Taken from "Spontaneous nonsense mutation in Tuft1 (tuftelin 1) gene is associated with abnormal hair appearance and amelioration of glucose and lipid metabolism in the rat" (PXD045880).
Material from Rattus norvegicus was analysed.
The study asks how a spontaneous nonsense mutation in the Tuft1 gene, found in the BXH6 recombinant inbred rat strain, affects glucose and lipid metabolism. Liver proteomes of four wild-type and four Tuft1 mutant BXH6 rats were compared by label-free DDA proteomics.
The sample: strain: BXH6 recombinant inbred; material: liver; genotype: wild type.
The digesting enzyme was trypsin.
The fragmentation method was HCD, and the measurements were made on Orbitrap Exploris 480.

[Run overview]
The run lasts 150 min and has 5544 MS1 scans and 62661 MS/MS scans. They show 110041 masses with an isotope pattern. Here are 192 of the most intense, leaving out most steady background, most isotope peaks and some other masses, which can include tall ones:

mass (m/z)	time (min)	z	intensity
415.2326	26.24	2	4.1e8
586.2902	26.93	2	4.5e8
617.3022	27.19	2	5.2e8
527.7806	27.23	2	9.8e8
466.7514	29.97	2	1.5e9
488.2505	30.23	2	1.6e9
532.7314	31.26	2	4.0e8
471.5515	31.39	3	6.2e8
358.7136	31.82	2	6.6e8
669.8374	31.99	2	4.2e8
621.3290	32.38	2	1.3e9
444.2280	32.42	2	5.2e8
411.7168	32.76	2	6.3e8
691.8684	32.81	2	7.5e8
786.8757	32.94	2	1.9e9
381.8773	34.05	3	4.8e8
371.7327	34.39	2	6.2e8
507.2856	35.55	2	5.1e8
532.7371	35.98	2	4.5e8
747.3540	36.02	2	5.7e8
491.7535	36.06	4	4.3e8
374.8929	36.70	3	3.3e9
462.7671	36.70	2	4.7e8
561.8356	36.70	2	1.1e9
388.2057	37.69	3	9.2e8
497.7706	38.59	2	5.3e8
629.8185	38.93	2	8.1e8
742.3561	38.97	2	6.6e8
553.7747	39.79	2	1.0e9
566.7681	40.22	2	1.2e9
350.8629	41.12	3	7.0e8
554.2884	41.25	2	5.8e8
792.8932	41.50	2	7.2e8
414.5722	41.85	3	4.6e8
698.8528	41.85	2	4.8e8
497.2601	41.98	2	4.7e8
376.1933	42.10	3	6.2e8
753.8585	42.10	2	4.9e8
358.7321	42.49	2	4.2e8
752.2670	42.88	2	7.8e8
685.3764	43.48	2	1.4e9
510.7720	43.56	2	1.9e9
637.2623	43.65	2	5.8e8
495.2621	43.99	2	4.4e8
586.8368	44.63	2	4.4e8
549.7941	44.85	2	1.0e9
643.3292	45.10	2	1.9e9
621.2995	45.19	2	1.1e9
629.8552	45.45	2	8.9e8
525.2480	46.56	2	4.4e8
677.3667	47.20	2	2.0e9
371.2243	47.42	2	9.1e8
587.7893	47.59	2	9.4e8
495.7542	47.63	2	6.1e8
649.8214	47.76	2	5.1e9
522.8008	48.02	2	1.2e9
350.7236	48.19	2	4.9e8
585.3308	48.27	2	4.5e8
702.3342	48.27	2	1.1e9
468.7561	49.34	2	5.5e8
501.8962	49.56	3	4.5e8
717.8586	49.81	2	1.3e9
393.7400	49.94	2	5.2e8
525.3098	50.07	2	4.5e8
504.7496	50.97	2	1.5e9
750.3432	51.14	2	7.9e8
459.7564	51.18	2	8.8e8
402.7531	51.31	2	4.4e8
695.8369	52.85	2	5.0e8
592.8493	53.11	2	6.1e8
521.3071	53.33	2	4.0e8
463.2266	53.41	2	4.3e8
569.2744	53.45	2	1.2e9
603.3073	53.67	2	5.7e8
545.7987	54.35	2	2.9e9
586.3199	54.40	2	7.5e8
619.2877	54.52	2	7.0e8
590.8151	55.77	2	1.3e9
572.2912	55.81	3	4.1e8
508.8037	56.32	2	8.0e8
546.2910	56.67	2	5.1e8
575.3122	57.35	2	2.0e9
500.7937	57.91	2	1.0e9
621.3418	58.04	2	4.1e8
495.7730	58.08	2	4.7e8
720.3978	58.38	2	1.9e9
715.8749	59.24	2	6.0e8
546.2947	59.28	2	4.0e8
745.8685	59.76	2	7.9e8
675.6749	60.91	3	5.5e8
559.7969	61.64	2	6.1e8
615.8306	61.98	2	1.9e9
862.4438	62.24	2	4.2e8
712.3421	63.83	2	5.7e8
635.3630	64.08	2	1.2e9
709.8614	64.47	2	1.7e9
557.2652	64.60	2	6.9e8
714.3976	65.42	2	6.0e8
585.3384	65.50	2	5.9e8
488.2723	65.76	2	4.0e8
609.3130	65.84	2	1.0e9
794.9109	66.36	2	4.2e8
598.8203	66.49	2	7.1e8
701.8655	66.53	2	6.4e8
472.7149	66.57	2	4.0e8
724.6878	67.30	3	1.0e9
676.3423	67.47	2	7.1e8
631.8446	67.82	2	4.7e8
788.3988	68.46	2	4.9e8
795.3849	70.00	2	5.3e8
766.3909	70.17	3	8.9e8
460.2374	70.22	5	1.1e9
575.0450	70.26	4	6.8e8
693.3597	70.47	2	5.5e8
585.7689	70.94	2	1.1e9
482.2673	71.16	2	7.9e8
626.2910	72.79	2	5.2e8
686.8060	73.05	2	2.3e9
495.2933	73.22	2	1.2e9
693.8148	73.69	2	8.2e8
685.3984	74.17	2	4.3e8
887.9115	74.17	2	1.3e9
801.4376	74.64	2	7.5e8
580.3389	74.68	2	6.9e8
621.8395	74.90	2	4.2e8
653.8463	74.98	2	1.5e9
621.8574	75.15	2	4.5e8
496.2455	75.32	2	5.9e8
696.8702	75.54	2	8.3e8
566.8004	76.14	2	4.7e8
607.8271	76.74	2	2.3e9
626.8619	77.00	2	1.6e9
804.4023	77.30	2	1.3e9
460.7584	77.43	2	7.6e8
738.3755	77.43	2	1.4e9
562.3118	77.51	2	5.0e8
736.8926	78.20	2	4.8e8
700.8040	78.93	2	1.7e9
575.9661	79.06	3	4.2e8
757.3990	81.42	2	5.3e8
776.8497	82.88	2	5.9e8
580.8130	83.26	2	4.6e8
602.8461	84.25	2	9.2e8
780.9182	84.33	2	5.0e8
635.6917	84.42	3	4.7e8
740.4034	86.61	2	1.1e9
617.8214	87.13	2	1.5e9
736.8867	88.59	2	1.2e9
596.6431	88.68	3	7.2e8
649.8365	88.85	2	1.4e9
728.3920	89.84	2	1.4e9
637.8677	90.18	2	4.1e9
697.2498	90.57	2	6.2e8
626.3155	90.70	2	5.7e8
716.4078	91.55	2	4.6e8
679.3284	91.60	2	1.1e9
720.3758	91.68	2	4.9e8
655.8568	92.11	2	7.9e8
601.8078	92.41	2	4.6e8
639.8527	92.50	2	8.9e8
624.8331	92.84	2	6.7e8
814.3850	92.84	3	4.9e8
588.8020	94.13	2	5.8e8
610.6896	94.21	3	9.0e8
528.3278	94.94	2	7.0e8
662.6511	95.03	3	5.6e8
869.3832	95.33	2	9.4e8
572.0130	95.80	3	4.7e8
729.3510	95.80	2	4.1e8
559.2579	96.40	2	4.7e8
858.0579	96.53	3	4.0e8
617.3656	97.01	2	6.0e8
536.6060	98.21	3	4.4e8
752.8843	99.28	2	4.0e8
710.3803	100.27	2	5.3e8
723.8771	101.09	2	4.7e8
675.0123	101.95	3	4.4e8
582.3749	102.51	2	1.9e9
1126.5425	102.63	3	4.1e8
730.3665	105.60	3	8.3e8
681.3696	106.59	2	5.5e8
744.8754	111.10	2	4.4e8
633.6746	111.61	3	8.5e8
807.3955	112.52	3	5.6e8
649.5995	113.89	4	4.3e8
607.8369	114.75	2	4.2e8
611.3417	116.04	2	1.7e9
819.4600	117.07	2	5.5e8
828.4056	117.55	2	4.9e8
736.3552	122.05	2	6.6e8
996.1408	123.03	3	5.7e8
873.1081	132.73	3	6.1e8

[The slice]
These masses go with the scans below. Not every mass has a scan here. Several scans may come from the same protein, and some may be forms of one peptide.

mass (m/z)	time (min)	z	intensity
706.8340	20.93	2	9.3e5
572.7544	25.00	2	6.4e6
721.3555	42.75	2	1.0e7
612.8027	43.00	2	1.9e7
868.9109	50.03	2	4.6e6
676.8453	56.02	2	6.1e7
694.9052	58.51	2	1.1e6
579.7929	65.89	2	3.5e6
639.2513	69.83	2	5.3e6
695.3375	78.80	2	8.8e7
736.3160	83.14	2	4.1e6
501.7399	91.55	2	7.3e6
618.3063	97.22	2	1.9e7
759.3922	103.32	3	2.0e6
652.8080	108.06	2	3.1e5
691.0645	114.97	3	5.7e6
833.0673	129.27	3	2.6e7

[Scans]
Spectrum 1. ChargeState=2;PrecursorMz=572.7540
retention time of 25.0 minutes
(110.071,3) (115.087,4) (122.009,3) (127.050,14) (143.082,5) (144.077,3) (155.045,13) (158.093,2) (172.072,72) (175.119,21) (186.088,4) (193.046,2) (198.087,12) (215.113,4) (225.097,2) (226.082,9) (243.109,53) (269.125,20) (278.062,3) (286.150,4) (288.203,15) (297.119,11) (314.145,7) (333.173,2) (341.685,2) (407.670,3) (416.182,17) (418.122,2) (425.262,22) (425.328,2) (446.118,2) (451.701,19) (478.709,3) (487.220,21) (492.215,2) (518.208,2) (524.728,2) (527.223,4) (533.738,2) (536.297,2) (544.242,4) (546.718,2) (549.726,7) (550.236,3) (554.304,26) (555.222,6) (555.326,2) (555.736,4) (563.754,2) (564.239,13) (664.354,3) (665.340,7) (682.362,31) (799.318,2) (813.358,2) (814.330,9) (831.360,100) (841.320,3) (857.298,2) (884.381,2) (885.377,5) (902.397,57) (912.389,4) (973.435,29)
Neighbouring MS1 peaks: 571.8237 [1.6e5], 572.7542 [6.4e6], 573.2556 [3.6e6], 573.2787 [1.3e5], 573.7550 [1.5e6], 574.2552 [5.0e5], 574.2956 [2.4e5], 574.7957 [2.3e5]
ID: GNAAC(+45.99)QEHLR
Confidence: 0.99
Protein: Bifunctional glutamate/proline--tRNA ligase (Eprs1, A0A8I6GJ92)
Interpreted peaks:
Imm-H: 110.07
int. AA-CO: 115.09
int. AA: 143.08
a2: 144.08
b2-NH3: 155.05
y1-NH3: 158.09
b2: 172.07
y1: 175.12
int. NA: 186.09
a3: 215.11
b3-H2O: 225.10
b3-NH3: 226.08
b3: 243.11
int. C(+45.99)Q: 278.06
a4: 286.15
y2: 288.20
b4-NH3: 297.12
b4: 314.15
y5-NH3^2: 333.17
y5^2: 341.69
y6-NH3^2: 407.67
y6^2: 416.18
y3: 425.26
b5-NH3: 446.12
y7^2: 451.70
y8-NH3^2: 478.71
y8^2: 487.22
y4-H2O: 536.30
y9^2: 544.24
y4: 554.30
prec-NH3^2: 564.24
y5-H2O: 664.35
y5-NH3: 665.34
y5: 682.36
y6-NH3: 814.33
y6: 831.36
b8: 857.30
y7-H2O: 884.38
y7-NH3: 885.38
y7: 902.40
y8: 973.44

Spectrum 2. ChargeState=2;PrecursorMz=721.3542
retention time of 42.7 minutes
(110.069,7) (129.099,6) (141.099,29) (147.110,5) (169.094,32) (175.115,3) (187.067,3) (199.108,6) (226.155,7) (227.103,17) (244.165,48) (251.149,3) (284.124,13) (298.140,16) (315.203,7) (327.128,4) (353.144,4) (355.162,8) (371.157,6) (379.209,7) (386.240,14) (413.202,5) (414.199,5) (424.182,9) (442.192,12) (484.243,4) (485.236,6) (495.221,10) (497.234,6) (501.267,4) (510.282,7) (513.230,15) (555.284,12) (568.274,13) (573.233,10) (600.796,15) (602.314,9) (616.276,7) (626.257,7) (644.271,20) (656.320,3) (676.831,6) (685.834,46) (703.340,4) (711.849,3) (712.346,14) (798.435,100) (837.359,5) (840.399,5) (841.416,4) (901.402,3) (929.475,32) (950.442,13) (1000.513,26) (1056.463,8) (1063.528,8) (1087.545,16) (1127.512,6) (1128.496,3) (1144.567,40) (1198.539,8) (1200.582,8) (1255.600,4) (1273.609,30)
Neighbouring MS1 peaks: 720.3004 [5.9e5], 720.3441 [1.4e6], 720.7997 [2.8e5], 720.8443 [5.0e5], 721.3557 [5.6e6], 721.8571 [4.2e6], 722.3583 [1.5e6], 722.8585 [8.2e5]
ID: APEGSAMPVTDAAPK
Confidence: 0.99
Protein: Septin-9 (Septin9, Q9QZR6)
Interpreted peaks:
int. PE-CO: 199.11
y2-H2O: 226.16
int. PE: 227.10
y2: 244.17
int. PEG: 284.12
b3: 298.14
y3: 315.20
b4: 355.16
int. PEGS: 371.16
y4: 386.24
int. PVTD: 413.20
a5: 414.20
b5-H2O: 424.18
b5: 442.19
y5-NH3: 484.24
a6: 485.24
b6-H2O: 495.22
y5: 501.27
b6: 513.23
int. PEGSAM: 573.23
y6: 602.31
a7: 616.28
b7-H2O: 626.26
b7: 644.27
y14-H2O^2: 676.83
y14^2: 685.83
prec-H2O^2: 712.35
y8: 798.44
b9: 840.40
y9: 929.48
y10: 1000.51
b11: 1056.46
y11: 1087.55
b12: 1127.51
y12: 1144.57
b13: 1198.54
y13-H2O: 1255.60
y13: 1273.61

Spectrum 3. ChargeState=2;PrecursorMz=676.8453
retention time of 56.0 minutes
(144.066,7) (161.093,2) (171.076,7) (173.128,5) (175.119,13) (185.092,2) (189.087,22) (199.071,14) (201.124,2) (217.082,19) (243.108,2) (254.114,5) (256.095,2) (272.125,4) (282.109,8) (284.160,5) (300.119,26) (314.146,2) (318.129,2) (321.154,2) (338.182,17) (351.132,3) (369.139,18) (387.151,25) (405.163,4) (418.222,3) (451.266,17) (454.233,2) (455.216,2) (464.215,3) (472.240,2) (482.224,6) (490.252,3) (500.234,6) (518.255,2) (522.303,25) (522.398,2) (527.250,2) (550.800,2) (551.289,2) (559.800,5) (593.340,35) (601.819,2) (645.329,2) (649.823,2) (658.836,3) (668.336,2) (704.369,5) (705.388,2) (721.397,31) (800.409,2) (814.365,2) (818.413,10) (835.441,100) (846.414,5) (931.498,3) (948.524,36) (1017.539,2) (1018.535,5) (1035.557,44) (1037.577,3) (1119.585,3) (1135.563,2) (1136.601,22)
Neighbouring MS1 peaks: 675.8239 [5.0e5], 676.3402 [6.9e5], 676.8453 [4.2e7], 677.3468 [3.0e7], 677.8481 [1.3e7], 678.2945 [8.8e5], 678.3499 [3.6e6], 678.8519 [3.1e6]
ID: DTTSLNQAALYR
Confidence: 0.99
Protein: Peroxisomal multifunctional enzyme type 2 (Hsd17b4, P97852)
Interpreted peaks:
int. SL-CO: 173.13
y1: 175.12
a2: 189.09
b2-H2O: 199.07
int. SL: 201.12
b2: 217.08
int. NQ: 243.11
b3-H2O: 300.12
int. NQA: 314.15
b3: 318.13
y2-NH3: 321.15
y2: 338.18
b4-H2O: 387.15
b4: 405.16
y7^2: 418.22
y3: 451.27
b5-H2O: 500.23
y4: 522.30
y10-H2O^2: 559.80
y5: 593.34
prec-NH3^2: 668.34
y6-NH3: 704.37
y6: 721.40
b8-NH3: 814.37
y7-NH3: 818.41
y7: 835.44
y8-NH3: 931.50
y8: 948.52
y9-H2O: 1017.54
y9-NH3: 1018.54
y9: 1035.56
y10-NH3: 1119.59
y10: 1136.60

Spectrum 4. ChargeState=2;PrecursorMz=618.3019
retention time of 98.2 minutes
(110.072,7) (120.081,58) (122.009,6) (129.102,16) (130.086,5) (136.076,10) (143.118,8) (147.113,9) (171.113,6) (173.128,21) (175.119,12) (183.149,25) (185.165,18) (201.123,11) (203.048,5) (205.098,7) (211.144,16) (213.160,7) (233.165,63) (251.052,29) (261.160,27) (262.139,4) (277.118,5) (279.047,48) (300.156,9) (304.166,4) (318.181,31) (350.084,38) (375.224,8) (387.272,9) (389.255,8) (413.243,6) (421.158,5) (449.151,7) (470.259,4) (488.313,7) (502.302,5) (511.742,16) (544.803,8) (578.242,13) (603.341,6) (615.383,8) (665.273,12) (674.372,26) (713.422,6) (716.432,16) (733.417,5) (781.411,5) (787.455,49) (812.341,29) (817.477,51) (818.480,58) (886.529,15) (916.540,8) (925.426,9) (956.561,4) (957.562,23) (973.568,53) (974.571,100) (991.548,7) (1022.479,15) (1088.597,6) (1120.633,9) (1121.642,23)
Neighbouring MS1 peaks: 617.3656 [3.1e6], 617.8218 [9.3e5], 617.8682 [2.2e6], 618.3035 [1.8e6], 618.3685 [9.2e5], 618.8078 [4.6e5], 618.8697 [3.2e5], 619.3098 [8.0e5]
ID: C(+45.99)EAVIADILDK
Confidence: 0.99
Protein: Peroxisomal multifunctional enzyme type 2 (Hsd17b4, P97852)
Interpreted peaks:
a1: 122.01
y1-H2O: 129.10
y1-NH3: 130.09
y1: 147.11
a2: 251.05
y2: 262.14
b2: 279.05
int. EAV: 300.16
b3: 350.08
y3: 375.22
int. EAVI: 413.24
a4: 421.16
b4: 449.15
y4: 488.31
y6: 674.37
y7: 787.46
y8: 886.53
y9: 957.56
Apparently also in the isolation window: IFGVTTLDIVR [z=2] - y1 175.12, b2 261.16, b3 318.18, y3 387.27, y5 615.38, y6 716.43, y7 817.48, y8 916.54, y9 973.57, y10 1120.63

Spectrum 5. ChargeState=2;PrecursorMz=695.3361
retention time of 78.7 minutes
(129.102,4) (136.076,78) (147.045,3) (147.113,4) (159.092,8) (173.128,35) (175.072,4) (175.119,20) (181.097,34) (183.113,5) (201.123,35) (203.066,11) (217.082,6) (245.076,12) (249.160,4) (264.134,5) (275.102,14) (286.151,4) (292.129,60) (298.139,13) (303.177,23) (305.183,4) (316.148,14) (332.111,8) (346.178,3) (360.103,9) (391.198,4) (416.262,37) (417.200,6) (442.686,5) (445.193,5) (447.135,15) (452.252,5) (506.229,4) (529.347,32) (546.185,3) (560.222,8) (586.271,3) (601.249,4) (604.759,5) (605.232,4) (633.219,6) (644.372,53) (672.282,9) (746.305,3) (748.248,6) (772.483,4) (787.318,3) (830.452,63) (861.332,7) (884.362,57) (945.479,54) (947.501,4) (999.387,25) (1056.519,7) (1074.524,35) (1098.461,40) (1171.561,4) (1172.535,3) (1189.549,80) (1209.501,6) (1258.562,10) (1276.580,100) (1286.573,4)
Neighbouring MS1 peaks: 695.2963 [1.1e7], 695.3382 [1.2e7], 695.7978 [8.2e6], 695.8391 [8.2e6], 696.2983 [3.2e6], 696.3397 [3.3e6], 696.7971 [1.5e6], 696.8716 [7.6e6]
ID: ISDEDWDIIQR
Confidence: 0.99
Protein: Peroxisomal multifunctional enzyme type 2 (Hsd17b4, P97852)
Interpreted peaks:
Imm-W: 159.09
a2: 173.13
int. SD-CO: 175.07
y1: 175.12
b2-H2O: 183.11
b2: 201.12
int. SD: 203.07
int. DE-CO: 217.08
int. DE: 245.08
y2-NH3: 286.15
b3-H2O: 298.14
y2: 303.18
b3: 316.15
int. SDE: 332.11
int. DED: 360.10
y3: 416.26
a4: 417.20
b4: 445.19
int. SDED: 447.14
y4: 529.35
int. DEDW: 546.19
b5: 560.22
y9-H2O^2: 586.27
y5: 644.37
b6: 746.31
y6: 830.45
b7: 861.33
y7: 945.48
y8-H2O: 1056.52
y8: 1074.52
y9: 1189.55
y10-H2O: 1258.56
y10: 1276.58
Apparently also in the isolation window: YQVDPDAC(+45.99)FSAK [z=2] - y1 147.11, b2 292.13, y3 305.18, b3 391.20, y4 452.25, y5 601.25, y6 672.28, y8 884.36, y9 999.39, y10 1098.46

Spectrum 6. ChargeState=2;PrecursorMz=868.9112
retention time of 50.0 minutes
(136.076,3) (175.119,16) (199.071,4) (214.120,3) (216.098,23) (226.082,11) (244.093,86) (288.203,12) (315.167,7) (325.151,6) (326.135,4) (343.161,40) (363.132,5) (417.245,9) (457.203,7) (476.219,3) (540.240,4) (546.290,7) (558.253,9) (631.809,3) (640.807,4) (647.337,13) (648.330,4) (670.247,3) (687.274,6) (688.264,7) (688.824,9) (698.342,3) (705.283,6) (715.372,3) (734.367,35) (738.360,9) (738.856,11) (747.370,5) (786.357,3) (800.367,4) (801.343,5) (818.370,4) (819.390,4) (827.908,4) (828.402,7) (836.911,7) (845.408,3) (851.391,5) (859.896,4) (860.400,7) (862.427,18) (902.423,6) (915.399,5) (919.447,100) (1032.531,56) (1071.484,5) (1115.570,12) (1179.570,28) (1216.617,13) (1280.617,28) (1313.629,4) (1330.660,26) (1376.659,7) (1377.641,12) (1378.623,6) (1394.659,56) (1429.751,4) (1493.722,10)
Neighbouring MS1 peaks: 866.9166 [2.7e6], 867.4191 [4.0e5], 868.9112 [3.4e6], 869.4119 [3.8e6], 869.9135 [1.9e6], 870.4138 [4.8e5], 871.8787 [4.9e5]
ID: NEVNTM(+15.99)LGQSTEELR
Confidence: 0.99
Protein: Apolipoprotein E (Apoe, P02650)
Interpreted peaks:
y1: 175.12
int. VN: 214.12
a2: 216.10
b2-H2O: 226.08
b2: 244.09
y2: 288.20
a3: 315.17
b3-H2O: 325.15
b3-NH3: 326.14
b3: 343.16
int. NTM(+15.99): 363.13
y3: 417.25
b4: 457.20
int. NTM(+15.99)L: 476.22
b5-H2O: 540.24
y4: 546.29
b5: 558.25
y11-H2O^2: 631.81
y11^2: 640.81
y5: 647.34
b6-H2O: 687.27
b6-NH3: 688.26
y12-H2O^2: 688.82
b6: 705.28
y13-CH4SO^2: 715.37
y6: 734.37
y13-H2O^2: 738.36
y13-NH3^2: 738.86
y13^2: 747.37
b7-H2O: 800.37
b7-NH3: 801.34
b7: 818.37
prec-CH4SO^2: 836.91
prec-H2O^2: 859.90
prec-NH3^2: 860.40
y7: 862.43
y8-NH3: 902.42
y8: 919.45
y9: 1032.53
y10-CH4SO: 1115.57
y10: 1179.57
y11-CH4SO: 1216.62
y11: 1280.62
y12-CH4SO: 1330.66
y12-NH3: 1377.64
y12: 1394.66
y13: 1493.72

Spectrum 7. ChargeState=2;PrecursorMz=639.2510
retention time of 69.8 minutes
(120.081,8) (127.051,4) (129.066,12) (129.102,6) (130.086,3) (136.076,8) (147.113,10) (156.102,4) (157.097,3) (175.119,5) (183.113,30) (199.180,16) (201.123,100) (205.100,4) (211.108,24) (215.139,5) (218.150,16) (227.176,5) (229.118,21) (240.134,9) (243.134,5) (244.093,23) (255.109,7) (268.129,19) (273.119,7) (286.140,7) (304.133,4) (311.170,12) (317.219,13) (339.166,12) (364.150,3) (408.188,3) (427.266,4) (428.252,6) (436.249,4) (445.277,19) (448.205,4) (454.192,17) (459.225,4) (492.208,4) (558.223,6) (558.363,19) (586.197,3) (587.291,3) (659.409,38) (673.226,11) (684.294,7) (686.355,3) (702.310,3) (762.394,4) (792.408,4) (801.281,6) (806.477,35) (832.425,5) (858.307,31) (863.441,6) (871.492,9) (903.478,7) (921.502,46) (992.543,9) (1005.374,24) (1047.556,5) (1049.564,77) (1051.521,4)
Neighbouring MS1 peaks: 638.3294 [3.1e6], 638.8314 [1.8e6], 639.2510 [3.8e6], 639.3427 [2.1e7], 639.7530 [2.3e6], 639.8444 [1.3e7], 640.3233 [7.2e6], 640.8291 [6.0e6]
ID: GSQFGQSC(+45.99)C(+45.99)LR
Confidence: 0.90
Protein: Bifunctional glutamate/proline--tRNA ligase (Eprs1, A0A8I6GJ92)
Interpreted peaks:
Imm-F: 120.08
b2-H2O: 127.05
y1: 175.12
b3-H2O: 255.11
b3: 273.12
y4: 586.20
y5: 673.23
y6: 801.28
y7: 858.31
y8: 1005.37

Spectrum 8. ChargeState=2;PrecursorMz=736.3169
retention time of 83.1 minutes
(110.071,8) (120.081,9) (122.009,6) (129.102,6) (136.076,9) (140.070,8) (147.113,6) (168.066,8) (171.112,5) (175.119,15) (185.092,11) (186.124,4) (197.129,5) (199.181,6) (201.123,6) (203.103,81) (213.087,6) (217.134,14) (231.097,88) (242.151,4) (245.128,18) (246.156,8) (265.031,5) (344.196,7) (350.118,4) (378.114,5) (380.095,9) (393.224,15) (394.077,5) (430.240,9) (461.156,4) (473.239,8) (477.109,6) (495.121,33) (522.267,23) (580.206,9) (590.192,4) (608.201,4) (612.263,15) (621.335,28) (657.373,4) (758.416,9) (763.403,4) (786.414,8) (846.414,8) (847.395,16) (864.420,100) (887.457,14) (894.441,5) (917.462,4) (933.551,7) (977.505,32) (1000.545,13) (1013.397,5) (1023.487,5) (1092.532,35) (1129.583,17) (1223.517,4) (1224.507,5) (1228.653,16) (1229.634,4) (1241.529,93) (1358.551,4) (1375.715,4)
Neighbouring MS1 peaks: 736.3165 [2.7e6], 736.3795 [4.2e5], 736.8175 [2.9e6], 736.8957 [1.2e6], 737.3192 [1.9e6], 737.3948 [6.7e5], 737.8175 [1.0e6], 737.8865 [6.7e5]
ID: TEC(+45.99)DIQDVEFAR
Confidence: 0.99
Protein: Coronin-7 (Coro7, O35828)
Interpreted peaks:
Imm-F: 120.08
y1: 175.12
a2: 203.10
b2-H2O: 213.09
b2: 231.10
int. IQ: 242.15
y2: 246.16
int. C(+45.99)D: 265.03
int. C(+45.99)DI: 378.11
b3: 380.10
y3: 393.22
int. EC(+45.99)D: 394.08
b4-H2O: 477.11
b4: 495.12
y4: 522.27
a5: 580.21
b5-H2O: 590.19
b5: 608.20
y10-H2O^2: 612.26
y5: 621.34
y7-H2O: 846.41
y7-NH3: 847.40
y7: 864.42
y8: 977.51
y9: 1092.53
y10-H2O: 1223.52
y10-NH3: 1224.51
y10: 1241.53

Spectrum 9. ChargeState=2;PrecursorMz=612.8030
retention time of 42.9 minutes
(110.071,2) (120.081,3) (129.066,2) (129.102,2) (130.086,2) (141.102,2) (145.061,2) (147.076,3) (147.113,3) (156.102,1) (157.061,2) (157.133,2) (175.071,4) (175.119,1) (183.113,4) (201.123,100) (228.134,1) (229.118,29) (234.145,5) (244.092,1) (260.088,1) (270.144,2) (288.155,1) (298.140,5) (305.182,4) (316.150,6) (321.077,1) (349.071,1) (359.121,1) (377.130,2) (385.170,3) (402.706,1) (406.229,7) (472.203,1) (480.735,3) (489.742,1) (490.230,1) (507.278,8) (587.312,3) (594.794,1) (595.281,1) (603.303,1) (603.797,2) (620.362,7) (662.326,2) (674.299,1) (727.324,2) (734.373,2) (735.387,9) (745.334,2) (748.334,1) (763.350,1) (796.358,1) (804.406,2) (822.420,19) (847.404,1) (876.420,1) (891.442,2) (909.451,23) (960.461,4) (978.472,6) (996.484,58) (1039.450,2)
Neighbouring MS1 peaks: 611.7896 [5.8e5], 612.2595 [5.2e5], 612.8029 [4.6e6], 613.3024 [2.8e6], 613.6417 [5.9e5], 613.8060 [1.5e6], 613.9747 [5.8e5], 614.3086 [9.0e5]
ID: DLSSSDLTTASK
Confidence: 0.99
Protein: Alpha-1-macroglobulin (A1m, Q63041)
Interpreted peaks:
y1-H2O: 129.10
y1-NH3: 130.09
int. SS-CO: 147.08
y1: 147.11
int. SS-H2O: 157.06
int. SS: 175.07
a2: 201.12
b2: 229.12
y2: 234.15
a3: 288.16
b3-H2O: 298.14
y3: 305.18
b3: 316.15
int. SSSD: 377.13
b4-H2O: 385.17
y8-H2O^2: 402.71
y4: 406.23
b5-H2O: 472.20
y10-H2O^2: 489.74
y10-NH3^2: 490.23
y5: 507.28
prec-H2O^2: 603.80
y6: 620.36
y7: 735.39
y8-H2O: 804.41
y8: 822.42
y9-H2O: 891.44
y9: 909.45
y10-H2O: 978.47
y10: 996.48

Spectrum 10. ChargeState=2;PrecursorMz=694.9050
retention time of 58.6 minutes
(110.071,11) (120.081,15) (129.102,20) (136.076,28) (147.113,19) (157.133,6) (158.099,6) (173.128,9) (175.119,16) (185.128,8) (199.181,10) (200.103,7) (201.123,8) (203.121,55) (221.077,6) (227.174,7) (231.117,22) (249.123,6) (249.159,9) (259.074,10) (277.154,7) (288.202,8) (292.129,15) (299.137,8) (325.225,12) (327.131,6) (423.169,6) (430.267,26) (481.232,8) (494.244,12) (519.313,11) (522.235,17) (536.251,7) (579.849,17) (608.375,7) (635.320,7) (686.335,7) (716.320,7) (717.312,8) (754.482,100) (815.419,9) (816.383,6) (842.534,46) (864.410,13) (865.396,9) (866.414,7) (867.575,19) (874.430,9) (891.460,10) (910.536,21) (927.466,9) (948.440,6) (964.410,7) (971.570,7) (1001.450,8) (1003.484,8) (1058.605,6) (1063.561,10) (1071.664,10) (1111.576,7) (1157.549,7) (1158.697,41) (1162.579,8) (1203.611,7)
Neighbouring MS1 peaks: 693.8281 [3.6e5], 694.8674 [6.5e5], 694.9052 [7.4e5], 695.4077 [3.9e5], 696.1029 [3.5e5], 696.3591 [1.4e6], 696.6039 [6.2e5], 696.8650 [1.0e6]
ID: MVSGFIPVKPSVK
Confidence: 0.99
Protein: Alpha-1-macroglobulin (A1m, Q63041)
Interpreted peaks:
Imm-F: 120.08
y1-H2O: 129.10
y1: 147.11
a2: 203.12
b2: 231.12
int. SGF: 292.13
int. PVK: 325.23
y4: 430.27
a5: 494.24
b5: 522.24
y11^2: 579.85
int. PVKPSV: 608.38
b6: 635.32
y7: 754.48
y8: 867.58
y10: 1071.66
y11: 1158.70

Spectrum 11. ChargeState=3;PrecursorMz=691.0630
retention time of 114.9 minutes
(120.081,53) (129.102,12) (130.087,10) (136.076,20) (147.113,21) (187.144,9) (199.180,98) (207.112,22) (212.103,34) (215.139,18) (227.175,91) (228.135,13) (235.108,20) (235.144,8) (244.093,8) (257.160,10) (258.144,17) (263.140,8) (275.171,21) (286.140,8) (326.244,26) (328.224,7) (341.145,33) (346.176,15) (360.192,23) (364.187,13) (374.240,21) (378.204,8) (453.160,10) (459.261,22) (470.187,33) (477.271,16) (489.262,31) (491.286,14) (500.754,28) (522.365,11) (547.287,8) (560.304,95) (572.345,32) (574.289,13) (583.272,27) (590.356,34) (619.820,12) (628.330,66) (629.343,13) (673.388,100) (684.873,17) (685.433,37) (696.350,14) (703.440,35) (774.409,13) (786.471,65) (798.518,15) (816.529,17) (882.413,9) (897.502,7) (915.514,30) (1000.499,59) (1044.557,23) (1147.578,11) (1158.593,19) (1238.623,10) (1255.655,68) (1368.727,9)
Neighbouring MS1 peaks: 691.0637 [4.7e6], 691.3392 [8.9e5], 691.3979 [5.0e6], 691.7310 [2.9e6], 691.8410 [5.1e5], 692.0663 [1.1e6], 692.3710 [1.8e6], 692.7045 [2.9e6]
ID: LIVYTILPNEELIADVQK
Confidence: 0.99
Protein: Alpha-1-macroglobulin (A1m, Q63041)
Interpreted peaks:
y1-H2O: 129.10
y1-NH3: 130.09
Imm-Y: 136.08
y1: 147.11
int. TI-CO: 187.14
a2: 199.18
int. PN: 212.10
int. TI: 215.14
b2: 227.18
int. VQ: 228.14
int. VY-CO: 235.14
int. NE: 244.09
y2-H2O: 257.16
y2-NH3: 258.14
int. VY: 263.14
y2: 275.17
int. ADV: 286.14
b3: 326.24
int. TIL: 328.22
int. PNE: 341.15
int. VYT-H2O: 346.18
int. YTI-H2O: 360.19
int. VYT: 364.19
y3: 374.24
int. YTI: 378.20
int. PNEE: 470.19
int. IVYT: 477.27
y4: 489.26
int. YTIL: 491.29
y5: 560.30
b5-H2O: 572.35
int. PNEEL: 583.27
b5: 590.36
y11-NH3^2: 619.82
y11^2: 628.33
y6: 673.39
y12^2: 684.87
b6-H2O: 685.43
b6: 703.44
y7: 786.47
b7-H2O: 798.52
b7: 816.53
y8-H2O: 897.50
y8: 915.51
y9: 1044.56
y10: 1158.59
y11-NH3: 1238.62
y11: 1255.66
y12: 1368.73

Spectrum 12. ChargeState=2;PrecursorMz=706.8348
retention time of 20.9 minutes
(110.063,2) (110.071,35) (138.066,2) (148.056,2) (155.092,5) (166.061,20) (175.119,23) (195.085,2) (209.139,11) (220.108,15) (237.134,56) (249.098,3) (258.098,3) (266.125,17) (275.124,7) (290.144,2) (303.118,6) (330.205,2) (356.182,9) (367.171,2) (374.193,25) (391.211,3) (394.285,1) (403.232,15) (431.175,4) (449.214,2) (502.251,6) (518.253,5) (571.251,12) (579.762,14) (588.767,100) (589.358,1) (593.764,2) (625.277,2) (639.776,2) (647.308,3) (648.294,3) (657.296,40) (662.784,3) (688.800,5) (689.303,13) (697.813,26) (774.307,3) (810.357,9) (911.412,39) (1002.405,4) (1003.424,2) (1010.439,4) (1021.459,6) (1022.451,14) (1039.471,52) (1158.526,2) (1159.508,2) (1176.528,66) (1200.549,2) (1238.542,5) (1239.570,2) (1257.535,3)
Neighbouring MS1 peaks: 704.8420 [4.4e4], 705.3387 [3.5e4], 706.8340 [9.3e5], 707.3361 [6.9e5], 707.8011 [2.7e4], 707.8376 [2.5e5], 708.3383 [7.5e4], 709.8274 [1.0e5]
ID: VHHQTYEDIDR
Confidence: 0.99
Protein: Mitochondrial ribosomal protein S22 (Mrps22, Q0D2L2)
Interpreted peaks:
Imm-H: 110.07
y1: 175.12
a2: 209.14
b2: 237.13
int. HQ: 266.13
int. HH: 275.12
y2: 290.14
b3-H2O: 356.18
int. HQT: 367.17
b3: 374.19
y3: 403.23
b4: 502.25
y4: 518.25
y9-H2O^2: 579.76
y9^2: 588.77
y10-H2O^2: 648.29
y10^2: 657.30
y6: 810.36
y7: 911.41
b8: 1010.44
y8-H2O: 1021.46
y8-NH3: 1022.45
y8: 1039.47
y9-H2O: 1158.53
y9-NH3: 1159.51
y9: 1176.53
b10: 1238.54

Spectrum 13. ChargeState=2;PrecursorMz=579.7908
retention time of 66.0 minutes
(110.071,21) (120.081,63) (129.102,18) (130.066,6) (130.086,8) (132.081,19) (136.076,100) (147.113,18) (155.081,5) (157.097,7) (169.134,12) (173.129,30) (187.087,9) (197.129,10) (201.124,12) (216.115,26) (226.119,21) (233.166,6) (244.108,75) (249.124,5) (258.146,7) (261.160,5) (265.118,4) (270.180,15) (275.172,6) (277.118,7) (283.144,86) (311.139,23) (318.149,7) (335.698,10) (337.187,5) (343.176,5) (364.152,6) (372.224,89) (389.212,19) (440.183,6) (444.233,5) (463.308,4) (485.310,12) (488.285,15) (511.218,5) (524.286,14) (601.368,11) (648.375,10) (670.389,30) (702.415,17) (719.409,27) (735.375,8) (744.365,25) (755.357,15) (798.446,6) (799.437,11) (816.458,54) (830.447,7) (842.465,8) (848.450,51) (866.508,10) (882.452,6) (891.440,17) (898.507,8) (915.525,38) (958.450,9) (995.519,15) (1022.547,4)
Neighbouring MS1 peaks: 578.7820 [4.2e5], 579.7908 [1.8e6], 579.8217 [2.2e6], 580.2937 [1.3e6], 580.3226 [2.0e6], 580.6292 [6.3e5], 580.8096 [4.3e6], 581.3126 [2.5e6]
ID: YFEAYLPQK
Confidence: 0.90
Protein: 5-hydroxymethyl-dUMP N-hydrolase (Dnph1, O35820)
Interpreted peaks:
Imm-F: 120.08
y1-H2O: 129.10
y1-NH3: 130.09
Imm-Y: 136.08
y1: 147.11
int. PQ: 226.12
int. FE-CO: 249.12
y2-NH3: 258.15
y2: 275.17
int. FE: 277.12
a2: 283.14
b2: 311.14
int. EAY: 364.15
y3: 372.22
b3: 440.18
y4: 485.31
b4: 511.22
y5: 648.38
y6: 719.41
y7-H2O: 830.45
y7: 848.45
y8: 995.52
Apparently also in the isolation window: GWVNTLVGGQK [z=2] - b2 244.11, b3 343.18, y4 389.21, y5 488.29, y6 601.37, y7 702.42, y8 816.46, y9 915.53

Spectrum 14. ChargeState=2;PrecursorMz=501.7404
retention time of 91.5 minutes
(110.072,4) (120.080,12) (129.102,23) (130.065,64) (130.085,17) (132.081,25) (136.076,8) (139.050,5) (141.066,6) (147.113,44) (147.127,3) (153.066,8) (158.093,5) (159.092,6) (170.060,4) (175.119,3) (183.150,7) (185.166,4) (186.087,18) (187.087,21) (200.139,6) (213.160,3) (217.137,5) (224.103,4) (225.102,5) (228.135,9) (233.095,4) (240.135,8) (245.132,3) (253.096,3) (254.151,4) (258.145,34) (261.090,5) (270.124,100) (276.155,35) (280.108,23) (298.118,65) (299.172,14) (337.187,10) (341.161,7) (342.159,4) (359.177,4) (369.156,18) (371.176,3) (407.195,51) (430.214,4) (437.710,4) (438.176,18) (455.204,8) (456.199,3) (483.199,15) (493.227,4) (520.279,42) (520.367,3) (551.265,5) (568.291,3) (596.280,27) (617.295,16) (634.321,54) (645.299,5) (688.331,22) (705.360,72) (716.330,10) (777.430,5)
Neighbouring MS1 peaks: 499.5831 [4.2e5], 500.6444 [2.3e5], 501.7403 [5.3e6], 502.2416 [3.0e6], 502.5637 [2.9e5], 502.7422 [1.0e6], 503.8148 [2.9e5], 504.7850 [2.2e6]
ID: (-17.03)-QWANLMEK
Confidence: 0.99
Protein: Apolipoprotein E (Apoe, P02650)
Interpreted peaks:
y1-H2O: 129.10
y1-NH3: 130.09
y1: 147.11
int. AN-CO: 158.09
Imm-W: 159.09
int. AN: 186.09
int. NL-CO: 200.14
int. LM-CO: 217.14
int. NL: 228.14
int. ME-CO: 233.10
int. LM: 245.13
y2-H2O: 258.15
int. ME: 261.09
a2: 270.12
y2: 276.16
b2-H2O: 280.11
b2: 298.12
int. ANL: 299.17
a3: 341.16
int. NLM: 359.18
b3: 369.16
y3: 407.20
int. ANLM: 430.21
y7-NH3^2: 437.71
a4: 455.20
b4: 483.20
prec-NH3^2: 493.23
y4: 520.28
a5: 568.29
b5: 596.28
y5-NH3: 617.30
y5: 634.32
y6-NH3: 688.33
y6: 705.36

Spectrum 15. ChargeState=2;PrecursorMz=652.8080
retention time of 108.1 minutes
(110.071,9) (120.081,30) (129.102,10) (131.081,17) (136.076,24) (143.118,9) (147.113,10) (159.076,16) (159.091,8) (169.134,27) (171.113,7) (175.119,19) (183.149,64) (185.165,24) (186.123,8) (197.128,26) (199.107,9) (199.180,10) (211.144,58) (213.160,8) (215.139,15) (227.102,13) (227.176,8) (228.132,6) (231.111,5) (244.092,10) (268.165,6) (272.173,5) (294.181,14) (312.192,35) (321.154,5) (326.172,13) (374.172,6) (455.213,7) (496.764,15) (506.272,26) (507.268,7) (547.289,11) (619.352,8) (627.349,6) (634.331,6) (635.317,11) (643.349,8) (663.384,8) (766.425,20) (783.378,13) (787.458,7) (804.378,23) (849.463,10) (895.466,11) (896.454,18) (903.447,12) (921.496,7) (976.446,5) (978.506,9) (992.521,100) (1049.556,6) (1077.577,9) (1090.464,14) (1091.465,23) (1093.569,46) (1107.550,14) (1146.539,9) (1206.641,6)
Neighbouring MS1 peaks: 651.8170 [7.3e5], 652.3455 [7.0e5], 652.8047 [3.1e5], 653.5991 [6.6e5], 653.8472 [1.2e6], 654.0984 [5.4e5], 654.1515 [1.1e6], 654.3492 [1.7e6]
ID: SADQVC(+45.99)TFLFK
Confidence: 0.90
Protein: Zinc finger protein 183 (Rnf113a2, A0A8I5ZN54)
Interpreted peaks:
Imm-F: 120.08
y1-H2O: 129.10
a2: 131.08
y1: 147.11
b2: 159.08
y2: 294.18
y6: 804.38
y7: 903.45
y9: 1146.54

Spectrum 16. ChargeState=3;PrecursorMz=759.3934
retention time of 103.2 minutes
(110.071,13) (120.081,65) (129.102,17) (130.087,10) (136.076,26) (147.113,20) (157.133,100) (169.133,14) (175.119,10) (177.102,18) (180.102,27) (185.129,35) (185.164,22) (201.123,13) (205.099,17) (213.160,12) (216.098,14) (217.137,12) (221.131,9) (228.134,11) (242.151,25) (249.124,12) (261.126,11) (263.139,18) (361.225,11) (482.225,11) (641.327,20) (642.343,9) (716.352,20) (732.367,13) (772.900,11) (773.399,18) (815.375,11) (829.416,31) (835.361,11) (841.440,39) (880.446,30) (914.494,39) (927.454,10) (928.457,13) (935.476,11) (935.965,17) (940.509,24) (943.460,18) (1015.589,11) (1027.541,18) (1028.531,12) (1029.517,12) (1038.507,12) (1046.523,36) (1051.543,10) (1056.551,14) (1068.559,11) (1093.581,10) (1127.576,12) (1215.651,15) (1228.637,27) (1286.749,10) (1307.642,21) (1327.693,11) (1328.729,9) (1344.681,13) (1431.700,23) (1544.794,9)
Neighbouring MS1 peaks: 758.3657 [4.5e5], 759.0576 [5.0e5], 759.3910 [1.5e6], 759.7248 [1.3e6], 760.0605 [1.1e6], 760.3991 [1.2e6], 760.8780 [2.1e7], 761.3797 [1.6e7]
ID: AIGFQSQLSEFQVSLHDLEK
Confidence: 0.99
Protein: Exo/endonuclease G (Exog, A0ABK0LY75)
Interpreted peaks:
Imm-H: 110.07
Imm-F: 120.08
y1-H2O: 129.10
y1-NH3: 130.09
y1: 147.11
a2: 157.13
int. GF-CO: 177.10
b2: 185.13
int. LS: 201.12
int. GF: 205.10
int. QS: 216.10
int. QV: 228.13
b3: 242.15
y5: 641.33
y12^2: 716.35
b7: 732.37
y13^2: 772.90
y13^2 iso1: 773.40
y7: 841.44
y15^2: 880.45
y8: 940.51
y18^2: 1046.52
y9-NH3: 1051.54
y9: 1068.56
y10: 1215.65
y11: 1344.68
y12: 1431.70
y13: 1544.79

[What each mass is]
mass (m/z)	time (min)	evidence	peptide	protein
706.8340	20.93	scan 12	VHHQTYEDIDR	Mrps22
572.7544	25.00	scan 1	GNAAC(+45.99)QEHLR	Eprs1
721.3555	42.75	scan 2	APEGSAMPVTDAAPK	Septin9
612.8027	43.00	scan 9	DLSSSDLTTASK	A1m
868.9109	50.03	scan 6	NEVNTM(+15.99)LGQSTEELR	Apoe
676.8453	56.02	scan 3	DTTSLNQAALYR	Hsd17b4
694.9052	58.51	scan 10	MVSGFIPVKPSVK	A1m
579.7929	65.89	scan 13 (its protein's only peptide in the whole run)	YFEAYLPQK	Dnph1 (rests on one peptide)
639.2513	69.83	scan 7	GSQFGQSC(+45.99)C(+45.99)LR	Eprs1
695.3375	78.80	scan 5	ISDEDWDIIQR	Hsd17b4
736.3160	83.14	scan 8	TEC(+45.99)DIQDVEFAR	Coro7
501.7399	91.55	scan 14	(-17.03)-QWANLMEK	Apoe
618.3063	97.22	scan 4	C(+45.99)EAVIADILDK	Hsd17b4
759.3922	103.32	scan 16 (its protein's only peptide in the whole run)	AIGFQSQLSEFQVSLHDLEK	Exog (rests on one peptide)
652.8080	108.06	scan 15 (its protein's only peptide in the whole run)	SADQVC(+45.99)TFLFK	Rnf113a2 (rests on one peptide)
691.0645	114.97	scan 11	LIVYTILPNEELIADVQK	A1m
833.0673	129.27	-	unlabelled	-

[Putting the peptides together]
- Scans 1 and 7: 2 peptides of Bifunctional glutamate/proline--tRNA ligase (Eprs1, A0A8I6GJ92). These scans cover residues 130-139 and 329-339 of its 1519 residues.
- Scans 3, 4 and 5: 3 peptides of Peroxisomal multifunctional enzyme type 2 (Hsd17b4, P97852). These scans cover residues 111-121, 424-434 and 494-505 of its 735 residues.
- Scans 6 and 14: 2 peptides of Apolipoprotein E (Apoe, P02650). These scans cover residues 130-144 and 285-292 of its 312 residues.
- Scans 9, 10 and 11: 3 peptides of Alpha-1-macroglobulin (A1m, Q63041). These scans cover residues 539-556, 1245-1256 and 1409-1421 of its 1500 residues.